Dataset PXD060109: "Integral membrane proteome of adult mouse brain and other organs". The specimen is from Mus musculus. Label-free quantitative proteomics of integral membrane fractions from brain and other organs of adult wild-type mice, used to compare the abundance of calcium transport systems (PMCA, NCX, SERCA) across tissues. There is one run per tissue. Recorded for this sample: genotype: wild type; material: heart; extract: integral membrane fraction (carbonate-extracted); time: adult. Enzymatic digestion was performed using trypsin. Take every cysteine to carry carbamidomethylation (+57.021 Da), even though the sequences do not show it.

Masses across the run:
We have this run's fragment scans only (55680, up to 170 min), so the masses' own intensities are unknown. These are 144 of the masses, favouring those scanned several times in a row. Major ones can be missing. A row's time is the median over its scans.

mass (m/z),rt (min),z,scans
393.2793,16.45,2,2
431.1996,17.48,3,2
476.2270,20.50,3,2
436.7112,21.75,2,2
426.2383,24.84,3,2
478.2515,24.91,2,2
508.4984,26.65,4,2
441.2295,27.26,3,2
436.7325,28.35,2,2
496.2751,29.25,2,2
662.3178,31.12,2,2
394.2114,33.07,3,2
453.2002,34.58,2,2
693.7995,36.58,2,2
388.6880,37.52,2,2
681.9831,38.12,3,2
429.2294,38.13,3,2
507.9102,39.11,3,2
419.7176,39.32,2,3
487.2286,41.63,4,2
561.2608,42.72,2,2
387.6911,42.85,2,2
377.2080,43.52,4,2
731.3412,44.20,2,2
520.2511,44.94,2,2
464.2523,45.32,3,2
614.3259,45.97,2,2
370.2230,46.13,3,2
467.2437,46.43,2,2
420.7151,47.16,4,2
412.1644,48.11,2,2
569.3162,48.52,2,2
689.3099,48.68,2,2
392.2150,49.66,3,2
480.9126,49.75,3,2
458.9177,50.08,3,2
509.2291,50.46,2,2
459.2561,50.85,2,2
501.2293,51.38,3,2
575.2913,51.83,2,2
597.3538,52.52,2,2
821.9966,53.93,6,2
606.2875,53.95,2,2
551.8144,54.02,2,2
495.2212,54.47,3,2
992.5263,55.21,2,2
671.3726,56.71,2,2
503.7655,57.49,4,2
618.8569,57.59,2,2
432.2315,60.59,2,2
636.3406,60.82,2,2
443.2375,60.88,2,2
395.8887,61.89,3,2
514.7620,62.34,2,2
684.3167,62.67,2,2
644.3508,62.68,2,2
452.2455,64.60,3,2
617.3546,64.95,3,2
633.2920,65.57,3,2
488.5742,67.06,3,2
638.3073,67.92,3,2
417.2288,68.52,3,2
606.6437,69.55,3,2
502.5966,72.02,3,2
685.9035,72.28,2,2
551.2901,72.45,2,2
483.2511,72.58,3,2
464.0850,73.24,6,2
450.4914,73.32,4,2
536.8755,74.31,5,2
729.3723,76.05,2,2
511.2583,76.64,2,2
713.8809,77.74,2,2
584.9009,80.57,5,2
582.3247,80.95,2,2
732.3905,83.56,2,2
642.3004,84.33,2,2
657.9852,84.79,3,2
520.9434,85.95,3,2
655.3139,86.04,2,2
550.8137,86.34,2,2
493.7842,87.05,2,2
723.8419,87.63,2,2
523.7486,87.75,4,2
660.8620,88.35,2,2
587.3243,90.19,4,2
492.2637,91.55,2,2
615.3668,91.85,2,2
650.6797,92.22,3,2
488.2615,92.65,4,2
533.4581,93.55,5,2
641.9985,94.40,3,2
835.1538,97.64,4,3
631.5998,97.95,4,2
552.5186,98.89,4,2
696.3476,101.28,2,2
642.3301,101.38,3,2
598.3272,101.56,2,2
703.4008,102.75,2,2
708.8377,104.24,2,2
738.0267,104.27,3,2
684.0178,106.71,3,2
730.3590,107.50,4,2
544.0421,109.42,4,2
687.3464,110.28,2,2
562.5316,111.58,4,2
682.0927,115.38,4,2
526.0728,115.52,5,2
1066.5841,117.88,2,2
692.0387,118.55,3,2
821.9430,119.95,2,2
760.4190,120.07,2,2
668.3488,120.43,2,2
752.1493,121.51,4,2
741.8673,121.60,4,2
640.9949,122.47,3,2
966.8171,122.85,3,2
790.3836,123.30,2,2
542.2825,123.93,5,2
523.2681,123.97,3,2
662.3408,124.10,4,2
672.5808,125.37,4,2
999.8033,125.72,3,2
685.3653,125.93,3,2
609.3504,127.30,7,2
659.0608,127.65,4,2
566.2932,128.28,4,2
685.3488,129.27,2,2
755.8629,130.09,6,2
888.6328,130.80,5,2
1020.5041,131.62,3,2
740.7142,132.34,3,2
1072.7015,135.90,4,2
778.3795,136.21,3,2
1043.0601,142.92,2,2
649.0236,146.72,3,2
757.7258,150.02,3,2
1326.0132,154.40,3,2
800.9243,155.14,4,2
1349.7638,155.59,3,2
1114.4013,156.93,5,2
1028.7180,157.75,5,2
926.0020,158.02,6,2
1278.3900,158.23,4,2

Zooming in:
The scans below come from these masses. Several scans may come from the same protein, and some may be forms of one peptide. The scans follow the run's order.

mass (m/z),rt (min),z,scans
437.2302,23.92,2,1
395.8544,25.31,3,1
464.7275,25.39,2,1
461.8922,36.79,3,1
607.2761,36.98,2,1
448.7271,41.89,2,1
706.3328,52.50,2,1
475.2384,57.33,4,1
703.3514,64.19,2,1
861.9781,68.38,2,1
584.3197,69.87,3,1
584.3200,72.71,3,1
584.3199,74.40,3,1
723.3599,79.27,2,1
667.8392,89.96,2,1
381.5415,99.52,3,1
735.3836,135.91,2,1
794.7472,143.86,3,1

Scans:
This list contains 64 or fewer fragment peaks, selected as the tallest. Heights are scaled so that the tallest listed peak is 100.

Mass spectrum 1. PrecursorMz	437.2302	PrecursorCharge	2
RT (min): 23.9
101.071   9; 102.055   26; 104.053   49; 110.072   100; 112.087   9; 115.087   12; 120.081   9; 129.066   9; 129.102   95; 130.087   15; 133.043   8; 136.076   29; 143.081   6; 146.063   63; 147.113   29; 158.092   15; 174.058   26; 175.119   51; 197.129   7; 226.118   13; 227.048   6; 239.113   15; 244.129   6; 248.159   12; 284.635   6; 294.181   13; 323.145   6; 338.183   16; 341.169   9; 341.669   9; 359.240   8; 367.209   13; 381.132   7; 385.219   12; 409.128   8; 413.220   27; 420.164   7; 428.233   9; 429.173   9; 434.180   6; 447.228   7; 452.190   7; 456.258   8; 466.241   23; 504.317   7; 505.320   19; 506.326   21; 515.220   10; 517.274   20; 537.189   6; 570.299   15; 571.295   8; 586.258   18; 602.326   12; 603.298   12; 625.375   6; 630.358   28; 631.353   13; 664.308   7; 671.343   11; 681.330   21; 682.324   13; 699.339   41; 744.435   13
What each peak is: imm E = 102.055 | imm R-NH3 = 112.087 | y1-NH3 = 158.092 | y1 = 175.119 | b6-H2O^2 = 341.169 | y3 = 359.240 | b4 = 515.220 | b5 = 586.258 | y5 = 602.326 | a6 = 671.343 | b6-H2O = 681.330 | b6 = 699.339
What it could be:
  S(+27.99)RNEAIR 70%
  (+27.99)-SRNEAIR 10%
  (+27.99)-SRNEALR 10%
From: Myosin-6 (Myh6, Q02566) (or a close relative)

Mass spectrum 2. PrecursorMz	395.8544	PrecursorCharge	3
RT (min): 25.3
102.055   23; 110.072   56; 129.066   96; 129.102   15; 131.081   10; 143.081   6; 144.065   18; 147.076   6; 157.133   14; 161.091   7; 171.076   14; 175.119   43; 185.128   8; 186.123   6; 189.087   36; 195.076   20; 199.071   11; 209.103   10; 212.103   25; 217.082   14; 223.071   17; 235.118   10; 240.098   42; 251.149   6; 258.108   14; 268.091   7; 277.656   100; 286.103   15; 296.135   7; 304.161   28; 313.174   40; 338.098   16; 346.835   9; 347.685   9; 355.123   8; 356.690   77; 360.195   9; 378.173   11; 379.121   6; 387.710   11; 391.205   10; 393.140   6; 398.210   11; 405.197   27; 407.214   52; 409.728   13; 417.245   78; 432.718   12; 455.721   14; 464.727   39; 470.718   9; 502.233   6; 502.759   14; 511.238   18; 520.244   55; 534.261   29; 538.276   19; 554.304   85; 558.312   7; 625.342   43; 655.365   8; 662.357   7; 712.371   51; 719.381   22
What each peak is: a1 = 102.055 | imm H = 110.072 | internal TS-CO = 161.091 | internal TS-H2O = 171.076 | y1 = 175.119 | internal TS = 189.087 | internal DT-H2O = 199.071 | internal AH = 209.103 | internal DT = 217.082 | b2-H2O = 240.098 | internal HL = 251.149 | b2 = 258.108 | y4^2 = 277.656 | internal SAH = 296.135 | y2 = 304.161 | y5^2 = 313.174 | y6-H2O^2 = 347.685 | b3-H2O = 355.123 | y6^2 = 356.690 | y7-H2O^2 = 398.210 | y7^2 = 407.214 | y3 = 417.245 | y8-H2O^2 = 455.721 | y8^2 = 464.727 | y9-NH3^2 = 520.244 | y4 = 554.304 | y5 = 625.342 | y6 = 712.371
What it could be:
  EQDTSAHLER 99%
From: Myosin-6 (Myh6, Q02566) (or a close relative)

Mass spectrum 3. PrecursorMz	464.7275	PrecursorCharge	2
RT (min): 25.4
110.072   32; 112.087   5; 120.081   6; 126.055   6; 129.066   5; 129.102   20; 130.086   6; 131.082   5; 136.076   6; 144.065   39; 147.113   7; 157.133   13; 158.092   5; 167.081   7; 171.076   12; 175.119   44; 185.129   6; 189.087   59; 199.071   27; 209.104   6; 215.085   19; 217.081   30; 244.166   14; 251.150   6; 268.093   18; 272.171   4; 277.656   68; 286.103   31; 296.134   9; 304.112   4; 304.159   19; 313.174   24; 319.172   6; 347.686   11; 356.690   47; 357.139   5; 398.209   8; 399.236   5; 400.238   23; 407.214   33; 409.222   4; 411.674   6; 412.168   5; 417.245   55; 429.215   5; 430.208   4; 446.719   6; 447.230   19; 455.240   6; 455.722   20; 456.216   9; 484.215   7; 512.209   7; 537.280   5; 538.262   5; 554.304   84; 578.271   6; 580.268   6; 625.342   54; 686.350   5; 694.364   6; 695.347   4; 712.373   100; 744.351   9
Relative to scan 2, this peptide measures about 257.10 Da lighter. The peaks in common include that scan's y3, y4, y4^2, y5, y5^2, y6, y6^2 and y7^2.
What each peak is: imm H = 110.072 | imm R-NH3 = 112.087 | y1-NH3 = 158.092 | y1 = 175.119 | a2 = 189.087 | b2-H2O = 199.071 | internal AH = 209.104 | b2 = 217.081 | internal HL = 251.150 | y4^2 = 277.656 | b3-H2O = 286.103 | internal SAH = 296.134 | b3 = 304.112 | y2 = 304.159 | y5^2 = 313.174 | y6-H2O^2 = 347.686 | y6^2 = 356.690 | b4-H2O = 357.139 | y7-H2O^2 = 398.209 | y3-H2O = 399.236 | y7^2 = 407.214 | internal SAHL = 409.222 | y3 = 417.245 | precursor-H2O^2 = 455.722 | precursor-NH3^2 = 456.216 | a5 = 484.215 | b5 = 512.209 | y4-NH3 = 537.280 | y4 = 554.304 | y5 = 625.342 | y6-H2O = 694.364 | y6-NH3 = 695.347 | y6 = 712.373
What it could be:
  DTSAHLER 99%
From: Myosin-6 (Myh6, Q02566) (or a close relative)

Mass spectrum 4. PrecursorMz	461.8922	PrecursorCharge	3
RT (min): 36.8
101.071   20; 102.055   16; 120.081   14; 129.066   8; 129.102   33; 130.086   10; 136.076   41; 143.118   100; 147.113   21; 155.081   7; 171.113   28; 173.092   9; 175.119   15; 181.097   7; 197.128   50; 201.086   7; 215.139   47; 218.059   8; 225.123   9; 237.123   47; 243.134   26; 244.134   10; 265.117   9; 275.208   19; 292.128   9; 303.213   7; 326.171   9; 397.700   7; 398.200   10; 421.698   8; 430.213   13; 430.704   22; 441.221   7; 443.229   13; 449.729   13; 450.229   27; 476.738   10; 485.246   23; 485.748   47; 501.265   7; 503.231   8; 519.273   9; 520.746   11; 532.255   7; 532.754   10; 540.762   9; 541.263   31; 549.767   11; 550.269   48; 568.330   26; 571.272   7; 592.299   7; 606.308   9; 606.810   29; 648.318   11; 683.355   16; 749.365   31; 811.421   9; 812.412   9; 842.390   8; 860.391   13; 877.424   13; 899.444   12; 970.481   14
What each peak is: imm Q = 101.071 | a1 = 102.055 | y1-H2O = 129.102 | y1-NH3 = 130.086 | imm Y = 136.076 | y1 = 147.113 | a2 = 215.139 | b2-H2O = 225.123 | b2 = 243.134 | y2 = 275.208 | b3-H2O = 326.171 | y7-H2O^2 = 430.213 | y7-NH3^2 = 430.704 | y4-H2O = 501.265 | y4 = 519.273 | y8^2 = 520.746 | y9^2 = 571.272 | y5 = 648.318 | y6 = 749.365 | y7-NH3 = 860.391 | y7 = 877.424
What it could be:
  ELTYQTEEDKK 99%
From: Myosin-6 (Myh6, Q02566)

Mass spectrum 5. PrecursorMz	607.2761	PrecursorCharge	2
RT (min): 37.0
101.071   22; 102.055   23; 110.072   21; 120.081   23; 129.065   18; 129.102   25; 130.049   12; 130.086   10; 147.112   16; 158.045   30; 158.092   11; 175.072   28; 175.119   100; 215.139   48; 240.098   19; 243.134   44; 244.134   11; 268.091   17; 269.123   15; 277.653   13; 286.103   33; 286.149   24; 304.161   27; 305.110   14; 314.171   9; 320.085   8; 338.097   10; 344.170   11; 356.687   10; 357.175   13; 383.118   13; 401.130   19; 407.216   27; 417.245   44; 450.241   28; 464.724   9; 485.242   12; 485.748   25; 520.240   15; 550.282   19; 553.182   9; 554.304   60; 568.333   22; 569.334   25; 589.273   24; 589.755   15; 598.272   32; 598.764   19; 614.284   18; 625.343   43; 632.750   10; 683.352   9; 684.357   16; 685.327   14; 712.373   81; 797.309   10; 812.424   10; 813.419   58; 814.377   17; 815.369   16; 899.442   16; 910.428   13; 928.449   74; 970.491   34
Against scan 2, the neutral mass is about 28.00 Da heavier. The peaks in common include that scan's y2, y3, y4, y5, y6, y6^2, y7^2 and y8^2. Moved by the same mass: scan 2's b2 to 286.103.
What each peak is: imm Q = 101.071 | imm E = 102.055 | imm H = 110.072 | a1 = 130.049 | b1 = 158.045 | y1-NH3 = 158.092 | y1 = 175.119 | internal LE-CO = 215.139 | internal LE = 243.134 | b2-H2O = 268.091 | b2 = 286.103 | y2-H2O = 286.149 | y2 = 304.161 | y6^2 = 356.687 | b3-H2O = 383.118 | b3 = 401.130 | y7^2 = 407.216 | y3 = 417.245 | y8^2 = 464.724 | y9-NH3^2 = 520.240 | y4 = 554.304 | precursor-H2O^2 = 598.272 | precursor-NH3^2 = 598.764 | y5 = 625.343 | y6 = 712.373 | b7 = 797.309 | y7 = 813.419 | y8 = 928.449
What it could be:
  (+27.99)-EQDTSAHLER 85%
From: Myosin-6 (Myh6, Q02566) (or a close relative)

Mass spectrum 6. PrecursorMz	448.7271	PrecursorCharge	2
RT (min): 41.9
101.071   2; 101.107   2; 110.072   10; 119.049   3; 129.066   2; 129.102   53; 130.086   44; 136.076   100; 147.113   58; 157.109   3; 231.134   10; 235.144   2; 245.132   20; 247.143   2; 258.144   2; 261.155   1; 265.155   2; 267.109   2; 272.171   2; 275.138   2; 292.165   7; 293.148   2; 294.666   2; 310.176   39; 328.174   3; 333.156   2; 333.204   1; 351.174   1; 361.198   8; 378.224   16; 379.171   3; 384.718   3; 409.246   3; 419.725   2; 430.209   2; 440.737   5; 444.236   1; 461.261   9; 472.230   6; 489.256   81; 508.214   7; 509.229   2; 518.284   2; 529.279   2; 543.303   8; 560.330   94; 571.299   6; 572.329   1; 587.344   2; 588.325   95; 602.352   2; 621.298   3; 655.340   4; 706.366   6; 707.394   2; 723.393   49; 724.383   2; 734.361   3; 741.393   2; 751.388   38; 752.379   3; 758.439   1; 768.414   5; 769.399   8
What each peak is: imm K = 101.107 | imm H = 110.072 | y1-H2O = 129.102 | y1-NH3 = 130.086 | y1 = 147.113 | y2-H2O = 258.144 | y5^2 = 328.174 | a3 = 351.174 | b3 = 379.171 | b4 = 508.214 | y4 = 518.284 | b5 = 621.298 | y5 = 655.340
What it could be:
  (+27.99)-NVHELEK 70%
From: Myosin-6 (Myh6, Q02566) (or a close relative), if the peptide is right

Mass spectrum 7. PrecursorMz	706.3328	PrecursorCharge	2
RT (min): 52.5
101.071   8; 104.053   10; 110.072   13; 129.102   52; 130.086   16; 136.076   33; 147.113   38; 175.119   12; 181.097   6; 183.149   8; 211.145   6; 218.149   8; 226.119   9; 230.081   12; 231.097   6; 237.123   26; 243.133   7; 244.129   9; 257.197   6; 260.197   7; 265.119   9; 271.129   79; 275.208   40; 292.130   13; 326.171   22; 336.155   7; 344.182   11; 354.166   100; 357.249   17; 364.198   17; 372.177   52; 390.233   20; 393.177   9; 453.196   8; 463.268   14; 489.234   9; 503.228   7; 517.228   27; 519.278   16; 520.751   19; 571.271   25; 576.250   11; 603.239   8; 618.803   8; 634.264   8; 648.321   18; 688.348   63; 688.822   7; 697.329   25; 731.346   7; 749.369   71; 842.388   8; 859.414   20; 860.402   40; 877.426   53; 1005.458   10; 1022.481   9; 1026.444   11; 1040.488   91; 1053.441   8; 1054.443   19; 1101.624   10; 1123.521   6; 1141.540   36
Compared with scan 4, this peptide measures about 28.00 Da heavier. Recurring here: scan 4's y1, y2, y4, y5, y6, y7, y8^2 and y9^2. Moved by the same mass: that scan's b2 to 271.129.
What each peak is: imm Q = 101.071 | y1-H2O = 129.102 | y1-NH3 = 130.086 | imm Y = 136.076 | y1 = 147.113 | internal TE = 231.097 | internal TY-CO = 237.123 | a2 = 243.133 | internal DK = 244.129 | y2-H2O = 257.197 | internal TY = 265.119 | b2 = 271.129 | y2 = 275.208 | internal YQ = 292.130 | a3 = 344.182 | b3-H2O = 354.166 | b3 = 372.177 | y3 = 390.233 | internal TYQ = 393.177 | b4-H2O = 517.228 | y4 = 519.278 | y8^2 = 520.751 | y9^2 = 571.271 | y10-H2O^2 = 618.803 | y5 = 648.321 | precursor-H2O^2 = 697.329 | y6 = 749.369 | y7-H2O = 859.414 | y7-NH3 = 860.402 | y7 = 877.426 | y8-H2O = 1022.481 | y8 = 1040.488 | y9-H2O = 1123.521 | y9 = 1141.540
What it could be:
  (+27.99)-ELTYQTEEDKK 90%
From: Myosin-6 (Myh6, Q02566)

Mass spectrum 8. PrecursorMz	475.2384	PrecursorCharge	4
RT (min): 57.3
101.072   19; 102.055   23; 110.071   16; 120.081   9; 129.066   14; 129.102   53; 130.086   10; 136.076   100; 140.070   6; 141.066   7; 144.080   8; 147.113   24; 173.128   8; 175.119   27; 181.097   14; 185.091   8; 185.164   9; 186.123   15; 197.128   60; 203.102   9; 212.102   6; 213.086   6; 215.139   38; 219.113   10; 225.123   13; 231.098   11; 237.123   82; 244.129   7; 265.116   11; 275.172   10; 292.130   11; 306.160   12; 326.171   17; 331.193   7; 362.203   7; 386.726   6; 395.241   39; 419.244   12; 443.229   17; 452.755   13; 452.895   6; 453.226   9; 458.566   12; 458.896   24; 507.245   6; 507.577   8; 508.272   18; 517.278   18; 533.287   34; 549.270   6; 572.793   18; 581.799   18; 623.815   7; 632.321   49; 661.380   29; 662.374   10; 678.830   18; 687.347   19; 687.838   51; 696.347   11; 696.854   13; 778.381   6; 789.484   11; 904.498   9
What each peak is: imm Q = 101.072 | a1 = 102.055 | imm Y = 136.076 | y1 = 175.119 | internal TE-CO = 203.102 | internal TE-H2O = 213.086 | a2 = 215.139 | b2-H2O = 225.123 | internal TE = 231.098 | internal TY-CO = 237.123 | internal DK = 244.129 | internal TY = 265.116 | internal YQ = 292.130 | y2 = 306.160 | b3-H2O = 326.171 | y5^2 = 331.193 | y6-NH3^2 = 386.726 | y6^2 = 395.241 | y3 = 419.244 | y7^2 = 452.755 | b4 = 507.245 | y8-H2O^2 = 508.272 | y8^2 = 517.278 | y4 = 533.287 | y9-H2O^2 = 572.793 | y9^2 = 581.799 | y10-NH3^2 = 623.815 | y10^2 = 632.321 | y5 = 661.380 | y11-H2O^2 = 687.347 | y11-NH3^2 = 687.838 | y11^2 = 696.347 | y11^2 M+1 = 696.854 | y6 = 789.484 | y7 = 904.498
What it could be:
  ELTYQTEEDKKNLMR 99%
From: Myosin-6 (Myh6, Q02566)

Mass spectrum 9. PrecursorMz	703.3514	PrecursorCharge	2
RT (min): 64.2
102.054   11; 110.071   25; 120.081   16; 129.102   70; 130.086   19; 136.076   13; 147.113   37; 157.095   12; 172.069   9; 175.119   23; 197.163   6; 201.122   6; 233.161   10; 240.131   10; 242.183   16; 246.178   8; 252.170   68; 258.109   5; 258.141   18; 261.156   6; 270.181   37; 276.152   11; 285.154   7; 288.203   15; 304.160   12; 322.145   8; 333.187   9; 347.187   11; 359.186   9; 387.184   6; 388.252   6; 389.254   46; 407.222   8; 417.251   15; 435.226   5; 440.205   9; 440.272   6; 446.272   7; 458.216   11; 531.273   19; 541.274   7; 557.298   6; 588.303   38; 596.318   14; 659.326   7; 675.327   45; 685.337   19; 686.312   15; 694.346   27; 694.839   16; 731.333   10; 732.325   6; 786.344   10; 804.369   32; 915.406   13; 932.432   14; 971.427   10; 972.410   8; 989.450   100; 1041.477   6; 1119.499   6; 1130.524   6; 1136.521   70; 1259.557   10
What each peak is: imm E = 102.054 | imm F = 120.081 | a1 = 129.102 | y1-NH3 = 130.086 | y1 = 147.113 | a2 = 242.183 | b2-H2O = 252.170 | internal QE = 258.109 | y2-H2O = 258.141 | b2 = 270.181 | y2 = 276.152 | y3 = 347.187 | a3 = 389.254 | b3 = 417.251 | y5 = 531.273 | y6 = 588.303 | y7 = 675.327 | precursor-H2O^2 = 694.346 | precursor-NH3^2 = 694.839 | y8 = 804.369 | y9-NH3 = 915.406 | y9 = 932.432 | y10-H2O = 971.427 | y10-NH3 = 972.410 | y10 = 989.450 | y11-NH3 = 1119.499 | y11 = 1136.521
What it could be:
  K(+27.99)LFGQESGPSAEK 45%
  (+27.99)-KLFGQESGPSAEK 45%
Same sequence; the site is what is uncertain.
From: FUN14 domain-containing protein 2 (Fundc2, Q9D6K8)

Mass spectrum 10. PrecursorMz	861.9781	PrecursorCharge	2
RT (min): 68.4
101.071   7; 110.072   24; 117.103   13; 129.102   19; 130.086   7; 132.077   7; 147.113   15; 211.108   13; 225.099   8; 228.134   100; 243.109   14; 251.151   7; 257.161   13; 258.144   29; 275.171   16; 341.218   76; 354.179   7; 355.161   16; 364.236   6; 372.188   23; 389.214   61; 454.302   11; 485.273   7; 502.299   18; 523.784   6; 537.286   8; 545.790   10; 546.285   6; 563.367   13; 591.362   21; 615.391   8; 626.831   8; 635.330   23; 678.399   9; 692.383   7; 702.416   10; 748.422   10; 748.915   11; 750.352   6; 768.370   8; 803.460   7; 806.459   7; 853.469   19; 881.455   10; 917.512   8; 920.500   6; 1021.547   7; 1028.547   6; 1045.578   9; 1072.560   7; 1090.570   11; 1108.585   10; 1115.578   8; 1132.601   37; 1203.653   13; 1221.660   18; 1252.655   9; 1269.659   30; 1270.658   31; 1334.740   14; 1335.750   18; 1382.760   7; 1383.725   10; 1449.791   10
What each peak is: imm Q = 101.071 | imm H = 110.072 | y1-H2O = 129.102 | y1-NH3 = 130.086 | y1 = 147.113 | b2-NH3 = 211.108 | internal HS = 225.099 | b2 = 228.134 | internal QN = 243.109 | internal LH = 251.151 | y2-H2O = 257.161 | y2-NH3 = 258.144 | y2 = 275.171 | b3 = 341.218 | internal LLH = 364.236 | y3-NH3 = 372.188 | y3 = 389.214 | b4 = 454.302 | y4-NH3 = 485.273 | y4 = 502.299 | b10-H2O^2 = 545.790 | b10-NH3^2 = 546.285 | a5 = 563.367 | b5 = 591.362 | y5 = 615.391 | y11^2 = 635.330 | b6 = 678.399 | y6 = 702.416 | y13^2 = 748.422 | y7 = 803.460 | b7 = 806.459 | precursor-NH3^2 = 853.469 | y8 = 917.512 | b8 = 920.500 | b9 = 1021.547 | y9-NH3 = 1028.547 | y9 = 1045.578 | b10-H2O = 1090.570 | b10 = 1108.585 | y10-NH3 = 1115.578 | y10 = 1132.601 | b11-H2O = 1203.653 | b11 = 1221.660 | y11 = 1269.659 | y11 M+1 = 1270.658 | b12 = 1334.740 | b12 M+1 = 1335.750 | y12 = 1382.760
What it could be:
  VQLLHSQNTSLINQK 99%
From: Myosin-6 (Myh6, Q02566) (or a close relative)

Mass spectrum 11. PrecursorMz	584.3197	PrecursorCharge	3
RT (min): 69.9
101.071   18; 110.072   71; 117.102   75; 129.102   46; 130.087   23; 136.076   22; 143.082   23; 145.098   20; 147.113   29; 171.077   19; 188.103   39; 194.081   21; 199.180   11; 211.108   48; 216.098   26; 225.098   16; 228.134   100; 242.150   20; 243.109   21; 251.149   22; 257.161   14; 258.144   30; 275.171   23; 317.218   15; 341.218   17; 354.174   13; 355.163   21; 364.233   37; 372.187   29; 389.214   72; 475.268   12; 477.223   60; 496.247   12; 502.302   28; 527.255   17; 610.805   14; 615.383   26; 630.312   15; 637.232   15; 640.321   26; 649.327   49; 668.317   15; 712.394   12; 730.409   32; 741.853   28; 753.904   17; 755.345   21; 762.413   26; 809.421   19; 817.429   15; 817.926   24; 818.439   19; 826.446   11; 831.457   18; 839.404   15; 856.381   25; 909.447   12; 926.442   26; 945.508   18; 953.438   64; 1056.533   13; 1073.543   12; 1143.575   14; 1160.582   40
Compared with scan 10, this peptide measures about 28.00 Da heavier. Shared peaks include that scan's b2, b3, y1, y2, y3, y4 and y5. Moved by the same mass, divided by the ion's charge: that scan's y6 to 730.409, y7 to 831.457, y8 to 945.508, y10 to 1160.582, y11^2 to 649.327.
What each peak is: imm Q = 101.071 | imm H = 110.072 | y1-H2O = 129.102 | y1-NH3 = 130.087 | y1 = 147.113 | internal SQ-CO = 188.103 | b2-NH3 = 211.108 | internal SQ = 216.098 | internal HS = 225.098 | b2 = 228.134 | internal QL = 242.150 | internal QN = 243.109 | internal LH = 251.149 | y2-H2O = 257.161 | y2-NH3 = 258.144 | y2 = 275.171 | b3 = 341.218 | internal LLH = 364.233 | y3-NH3 = 372.187 | y3 = 389.214 | y4 = 502.302 | y5 = 615.383 | y11-H2O^2 = 640.321 | y11^2 = 649.327 | y6-H2O = 712.394 | y6 = 730.409 | y13-NH3^2 = 753.904 | y13^2 = 762.413 | y14-H2O^2 = 817.429 | y14-NH3^2 = 817.926 | y14^2 = 826.446 | y7 = 831.457 | y8 = 945.508 | y9-NH3 = 1056.533 | y10 = 1160.582
What it could be:
  VQLLHSQNTS(+27.99)LINQK 90%
From: Myosin-6 (Myh6, Q02566) (or a close relative)

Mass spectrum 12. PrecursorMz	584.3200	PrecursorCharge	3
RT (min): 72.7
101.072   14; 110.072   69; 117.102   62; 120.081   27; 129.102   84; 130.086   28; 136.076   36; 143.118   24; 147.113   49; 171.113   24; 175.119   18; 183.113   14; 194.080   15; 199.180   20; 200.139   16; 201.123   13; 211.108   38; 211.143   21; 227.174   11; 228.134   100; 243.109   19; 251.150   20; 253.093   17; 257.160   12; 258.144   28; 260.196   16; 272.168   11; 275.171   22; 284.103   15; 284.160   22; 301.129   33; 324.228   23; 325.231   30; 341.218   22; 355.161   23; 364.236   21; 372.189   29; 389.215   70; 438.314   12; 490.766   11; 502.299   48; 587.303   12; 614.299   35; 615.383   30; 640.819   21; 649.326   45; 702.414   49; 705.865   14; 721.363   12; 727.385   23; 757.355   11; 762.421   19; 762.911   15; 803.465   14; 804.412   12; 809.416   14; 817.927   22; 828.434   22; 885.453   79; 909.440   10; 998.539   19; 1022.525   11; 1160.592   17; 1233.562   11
The same precursor as scan 11, but 3 min later. A modification may sit on another residue here, which would move the fragments between the two sites. Recurring here: that scan's b3, y1, y2, y3, y4, y5, y10 and y11^2.
What each peak is: imm Q = 101.072 | imm H = 110.072 | y1-H2O = 129.102 | y1-NH3 = 130.086 | y1 = 147.113 | internal SL-H2O = 183.113 | internal LL-CO = 199.180 | a2 = 200.139 | internal SL = 201.123 | b2-NH3 = 211.108 | internal LL = 227.174 | b2 = 228.134 | internal QN = 243.109 | internal LH = 251.150 | internal HS(+27.99) = 253.093 | y2-H2O = 257.160 | y2-NH3 = 258.144 | y2 = 275.171 | b3 = 341.218 | internal LLH = 364.236 | y3-NH3 = 372.189 | y3 = 389.215 | y4 = 502.299 | y5 = 615.383 | y11-NH3^2 = 640.819 | y11^2 = 649.326 | y6 = 702.414 | y12^2 = 705.865 | y7 = 803.465 | y14-NH3^2 = 817.927 | y10 = 1160.592
What it could be:
  VQLLHS(+27.99)QNTSLINQK 80%
From: Myosin-6 (Myh6, Q02566) (or a close relative), if the peptide is right

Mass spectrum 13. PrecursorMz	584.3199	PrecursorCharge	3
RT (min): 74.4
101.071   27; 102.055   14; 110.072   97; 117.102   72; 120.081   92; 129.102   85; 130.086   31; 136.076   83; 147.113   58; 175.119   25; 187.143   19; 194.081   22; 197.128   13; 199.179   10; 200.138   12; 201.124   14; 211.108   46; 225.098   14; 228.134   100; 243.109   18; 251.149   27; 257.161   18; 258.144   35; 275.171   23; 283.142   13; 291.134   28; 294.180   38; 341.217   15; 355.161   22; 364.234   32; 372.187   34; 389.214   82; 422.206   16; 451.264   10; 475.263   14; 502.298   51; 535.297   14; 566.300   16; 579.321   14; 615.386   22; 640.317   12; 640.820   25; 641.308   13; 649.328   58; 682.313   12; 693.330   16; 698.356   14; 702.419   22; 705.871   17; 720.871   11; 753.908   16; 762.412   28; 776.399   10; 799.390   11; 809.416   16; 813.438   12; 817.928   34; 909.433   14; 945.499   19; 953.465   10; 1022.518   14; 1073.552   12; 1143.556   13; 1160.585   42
The same precursor as scan 11, but 5 min later. A modification may sit on another residue here, which would move the fragments between the two sites. Shared peaks include that scan's y2, y3, y4, y5, y8, y10, y11^2 and y13^2.
What each peak is: imm Q = 101.071 | imm H = 110.072 | y1-H2O = 129.102 | y1-NH3 = 130.086 | y1 = 147.113 | a2 = 200.138 | internal SL = 201.124 | b2-NH3 = 211.108 | internal HS = 225.098 | b2 = 228.134 | internal QN = 243.109 | internal LH = 251.149 | y2-H2O = 257.161 | y2-NH3 = 258.144 | y2 = 275.171 | b3 = 341.217 | internal LLH = 364.234 | y3-NH3 = 372.187 | y3 = 389.214 | internal LLHS = 451.264 | y4 = 502.298 | y5 = 615.386 | y11-H2O^2 = 640.317 | y11-NH3^2 = 640.820 | y11^2 = 649.328 | y6 = 702.419 | y12^2 = 705.871 | y13^2 = 762.412 | y7-H2O = 813.438 | y14-NH3^2 = 817.928 | y8 = 945.499 | y9 = 1073.552 | y10-NH3 = 1143.556 | y10 = 1160.585
What it could be:
  VQLLHSQNT(+27.99)SLINQK 80%
  VQLLHSQNTS(+27.99)LINQK 5%
Same sequence; the site is what is uncertain.
From: Myosin-6 (Myh6, Q02566) (or a close relative)

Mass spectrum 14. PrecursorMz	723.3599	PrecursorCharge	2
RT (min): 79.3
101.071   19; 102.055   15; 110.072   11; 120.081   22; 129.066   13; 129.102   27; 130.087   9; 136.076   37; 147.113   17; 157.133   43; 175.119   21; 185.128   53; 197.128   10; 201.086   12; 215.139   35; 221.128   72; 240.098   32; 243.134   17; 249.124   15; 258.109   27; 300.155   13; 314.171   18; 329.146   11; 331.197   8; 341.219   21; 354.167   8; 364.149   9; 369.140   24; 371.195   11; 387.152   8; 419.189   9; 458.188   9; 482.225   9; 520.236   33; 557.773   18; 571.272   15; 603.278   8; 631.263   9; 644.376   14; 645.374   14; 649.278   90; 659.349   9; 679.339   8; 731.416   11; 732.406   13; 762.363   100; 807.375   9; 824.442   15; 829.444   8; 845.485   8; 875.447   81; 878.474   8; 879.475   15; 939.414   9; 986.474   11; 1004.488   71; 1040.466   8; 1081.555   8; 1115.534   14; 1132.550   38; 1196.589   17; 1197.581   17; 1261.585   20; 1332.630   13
What each peak is: imm Q = 101.071 | imm E = 102.055 | a2 = 157.133 | y1 = 175.119 | b2 = 185.128 | internal AE = 201.086 | internal EL-CO = 215.139 | internal EQ-H2O = 240.098 | internal EL = 243.134 | internal EQ = 258.109 | b3 = 314.171 | internal AEQ = 329.146 | internal EQE-H2O = 369.140 | internal QEL = 371.195 | internal EQE = 387.152 | y3 = 419.189 | internal AEQE = 458.188 | y4 = 520.236 | y9-H2O^2 = 557.773 | b5 = 571.272 | y5-H2O = 631.263 | y5 = 649.278 | y6 = 762.363 | y7 = 875.447 | y8-H2O = 986.474 | y8 = 1004.488 | y9 = 1132.550 | y10 = 1261.585 | y11 = 1332.630
What it could be:
  LAEQELIETS(+27.99)ER 85%
From: Myosin-6 (Myh6, Q02566) (or a close relative)

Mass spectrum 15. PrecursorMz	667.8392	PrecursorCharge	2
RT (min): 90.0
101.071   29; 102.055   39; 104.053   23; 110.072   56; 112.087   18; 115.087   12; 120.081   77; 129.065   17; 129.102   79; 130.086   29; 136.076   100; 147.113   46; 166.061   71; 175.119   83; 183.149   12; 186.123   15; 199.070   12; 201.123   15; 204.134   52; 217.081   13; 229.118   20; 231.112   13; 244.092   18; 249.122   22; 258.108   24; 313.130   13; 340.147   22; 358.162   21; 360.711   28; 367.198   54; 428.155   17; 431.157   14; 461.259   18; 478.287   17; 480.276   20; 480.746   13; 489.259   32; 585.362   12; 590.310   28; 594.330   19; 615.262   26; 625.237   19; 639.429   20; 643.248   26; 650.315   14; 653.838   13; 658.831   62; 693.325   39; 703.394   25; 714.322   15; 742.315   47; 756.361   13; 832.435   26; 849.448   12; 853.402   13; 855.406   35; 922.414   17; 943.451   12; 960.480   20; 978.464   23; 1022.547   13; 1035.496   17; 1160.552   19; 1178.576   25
What each peak is: imm Q = 101.071 | imm H = 110.072 | imm F = 120.081 | y1-H2O = 129.102 | y1-NH3 = 130.086 | imm Y = 136.076 | y1 = 147.113 | b1 = 166.061 | y2-H2O = 186.123 | y2 = 204.134 | b2 = 313.130 | y3 = 367.198 | b3 = 428.155 | b5-H2O = 625.237 | b5 = 643.248 | precursor-H2O^2 = 658.831 | a6 = 714.322 | b6 = 742.315 | b7 = 855.406 | y9 = 1022.547
What it could be:
  (+27.99)-HFDSQVIIYGK 85%
From: Phosphatidylinositol-3-phosphatase SAC1 (Sacm1l, Q9EP69)

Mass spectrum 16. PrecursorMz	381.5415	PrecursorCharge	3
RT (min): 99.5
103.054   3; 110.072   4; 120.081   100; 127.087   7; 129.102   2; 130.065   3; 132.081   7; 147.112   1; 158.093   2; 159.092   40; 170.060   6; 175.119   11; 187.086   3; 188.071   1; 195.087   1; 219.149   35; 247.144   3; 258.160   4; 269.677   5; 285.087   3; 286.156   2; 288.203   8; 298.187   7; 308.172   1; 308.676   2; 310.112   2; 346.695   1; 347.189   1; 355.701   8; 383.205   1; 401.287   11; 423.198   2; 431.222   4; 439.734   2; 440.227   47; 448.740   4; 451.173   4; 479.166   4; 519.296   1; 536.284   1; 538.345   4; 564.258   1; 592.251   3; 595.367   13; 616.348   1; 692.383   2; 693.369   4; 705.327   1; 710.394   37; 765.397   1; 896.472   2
What each peak is: imm H = 110.072 | imm F = 120.081 | y1-NH3 = 158.093 | imm W = 159.092 | y1 = 175.119 | internal GH = 195.087 | a2 = 219.149 | b2 = 247.144 | internal VW-CO = 258.160 | y4^2 = 269.677 | internal VW = 286.156 | y2 = 288.203 | y5^2 = 298.187 | internal GHL = 308.172 | internal N(+0.98)GH = 310.112 | y6-NH3^2 = 347.189 | y6^2 = 355.701 | y3 = 401.287 | internal N(+0.98)GHL = 423.198 | y7-NH3^2 = 440.227 | y7^2 = 448.740 | y4 = 538.345 | y5 = 595.367 | y6-NH3 = 693.369 | y6 = 710.394 | y7 = 896.472
What it could be:
  FVWN(+0.98)GHLLR 99%
From: Phosphatidylinositol-3-phosphatase SAC1 (Sacm1l, Q9EP69)

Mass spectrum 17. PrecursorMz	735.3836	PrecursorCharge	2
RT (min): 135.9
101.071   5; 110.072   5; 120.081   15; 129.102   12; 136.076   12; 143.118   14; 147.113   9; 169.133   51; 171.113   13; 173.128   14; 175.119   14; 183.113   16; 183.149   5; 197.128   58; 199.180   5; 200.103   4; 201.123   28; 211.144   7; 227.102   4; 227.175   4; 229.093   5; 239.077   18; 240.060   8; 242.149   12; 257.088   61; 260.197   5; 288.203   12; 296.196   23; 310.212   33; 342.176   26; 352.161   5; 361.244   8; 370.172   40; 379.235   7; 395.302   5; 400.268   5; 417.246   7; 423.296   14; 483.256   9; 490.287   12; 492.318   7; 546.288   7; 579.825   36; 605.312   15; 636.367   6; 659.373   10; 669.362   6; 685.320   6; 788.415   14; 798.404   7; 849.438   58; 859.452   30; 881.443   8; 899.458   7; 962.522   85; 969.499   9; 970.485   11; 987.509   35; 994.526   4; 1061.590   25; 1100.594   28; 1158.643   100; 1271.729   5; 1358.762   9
What each peak is: imm Q = 101.071 | y1 = 175.119 | a2 = 229.093 | b2-H2O = 239.077 | b2-NH3 = 240.060 | b2 = 257.088 | y2 = 288.203 | a3 = 342.176 | b3-H2O = 352.161 | b3 = 370.172 | y3 = 417.246 | b4 = 483.256 | y4 = 546.288 | y5 = 659.373 | y6 = 788.415 | y7 = 859.452 | y8-H2O = 969.499 | y8-NH3 = 970.485 | y8 = 987.509 | y9 = 1100.594
What it could be:
  (+27.99)-NNLLQAELEELR 80%
From: Myosin-6 (Myh6, Q02566) (or a close relative), if the peptide is right

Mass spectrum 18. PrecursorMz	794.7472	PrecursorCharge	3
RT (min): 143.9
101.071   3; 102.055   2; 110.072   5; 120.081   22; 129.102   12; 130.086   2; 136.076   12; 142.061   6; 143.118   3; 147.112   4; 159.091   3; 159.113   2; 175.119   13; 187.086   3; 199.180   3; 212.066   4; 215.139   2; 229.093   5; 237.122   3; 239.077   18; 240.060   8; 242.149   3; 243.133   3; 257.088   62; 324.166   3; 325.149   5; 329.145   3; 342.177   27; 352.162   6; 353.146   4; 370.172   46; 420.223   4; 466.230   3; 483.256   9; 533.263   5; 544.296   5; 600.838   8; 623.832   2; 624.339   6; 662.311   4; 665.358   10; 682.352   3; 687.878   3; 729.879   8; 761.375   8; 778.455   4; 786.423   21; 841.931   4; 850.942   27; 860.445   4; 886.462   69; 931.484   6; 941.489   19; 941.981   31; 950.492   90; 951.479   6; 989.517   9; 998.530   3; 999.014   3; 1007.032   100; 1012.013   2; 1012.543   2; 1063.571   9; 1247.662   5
What each peak is: imm Q = 101.071 | imm E = 102.055 | y1 = 175.119 | internal EL-CO = 215.139 | a2 = 229.093 | b2-H2O = 239.077 | b2-NH3 = 240.060 | internal LQ = 242.149 | internal EL = 243.133 | b2 = 257.088 | internal QAE = 329.145 | a3 = 342.177 | b3-H2O = 352.162 | b3-NH3 = 353.146 | b3 = 370.172 | b4-NH3 = 466.230 | b4 = 483.256 | y4 = 533.263 | y9^2 = 544.296 | y10^2 = 600.838 | y5 = 662.311 | y11^2 = 665.358 | b6 = 682.352 | y12^2 = 729.879 | y6 = 761.375 | y13^2 = 786.423 | y14-H2O^2 = 841.931 | y14^2 = 850.942 | y7 = 860.445 | y15^2 = 886.462 | y8 = 931.484 | y16-H2O^2 = 941.489 | y16-NH3^2 = 941.981 | y16^2 = 950.492 | b17^2 = 989.517 | y17^2 = 1007.032 | y18^2 = 1063.571
What it could be:
  (+27.99)-NNLLQAELEELRAVVEQTER 75%
From: Myosin-6 (Myh6, Q02566) (or a close relative), if the peptide is right

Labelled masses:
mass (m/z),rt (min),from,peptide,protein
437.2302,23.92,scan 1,S(+27.99)RNEAIR (site uncertain),Myh6 (or a close relative)
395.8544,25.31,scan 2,EQDTSAHLER,Myh6 (or a close relative)
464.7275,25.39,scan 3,DTSAHLER,Myh6 (or a close relative)
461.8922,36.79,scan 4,ELTYQTEEDKK,Myh6
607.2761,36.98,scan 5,(+27.99)-EQDTSAHLER,Myh6 (or a close relative)
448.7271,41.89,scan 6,(+27.99)-NVHELEK (uncertain),"Myh6 (or a close relative), if the peptide is right"
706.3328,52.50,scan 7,(+27.99)-ELTYQTEEDKK,Myh6
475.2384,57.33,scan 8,ELTYQTEEDKKNLMR,Myh6
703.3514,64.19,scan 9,K(+27.99)LFGQESGPSAEK (site uncertain),Fundc2
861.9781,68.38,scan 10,VQLLHSQNTSLINQK,Myh6 (or a close relative)
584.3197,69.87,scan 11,VQLLHSQNTS(+27.99)LINQK,Myh6 (or a close relative)
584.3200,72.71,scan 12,VQLLHS(+27.99)QNTSLINQK (uncertain),"Myh6 (or a close relative), if the peptide is right"
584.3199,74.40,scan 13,VQLLHSQNT(+27.99)SLINQK (site uncertain),Myh6 (or a close relative)
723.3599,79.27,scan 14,LAEQELIETS(+27.99)ER,Myh6 (or a close relative)
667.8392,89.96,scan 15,(+27.99)-HFDSQVIIYGK,Sacm1l
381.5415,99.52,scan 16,FVWN(+0.98)GHLLR,Sacm1l
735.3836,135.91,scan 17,(+27.99)-NNLLQAELEELR (uncertain),"Myh6 (or a close relative), if the peptide is right"
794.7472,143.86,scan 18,(+27.99)-NNLLQAELEELRAVVEQTER (uncertain),"Myh6 (or a close relative), if the peptide is right"

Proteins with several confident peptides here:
- Scans 1, 2, 3, 4, 5, 7, 8, 10, 11, 13 and 14: 7 peptides of Myosin-6 (Myh6, Q02566). These scans cover residues 1609-1615, 1703-1729, 1774-1783 and 1851-1865 of its 1938 residues. 5 of the peptides could also come from a close relative. Scans 6, 12, 17 and 18 may belong here too.
- Scans 15 and 16: 2 peptides of Phosphatidylinositol-3-phosphatase SAC1 (Sacm1l, Q9EP69). These scans cover residues 166-174 and 291-301 of its 587 residues.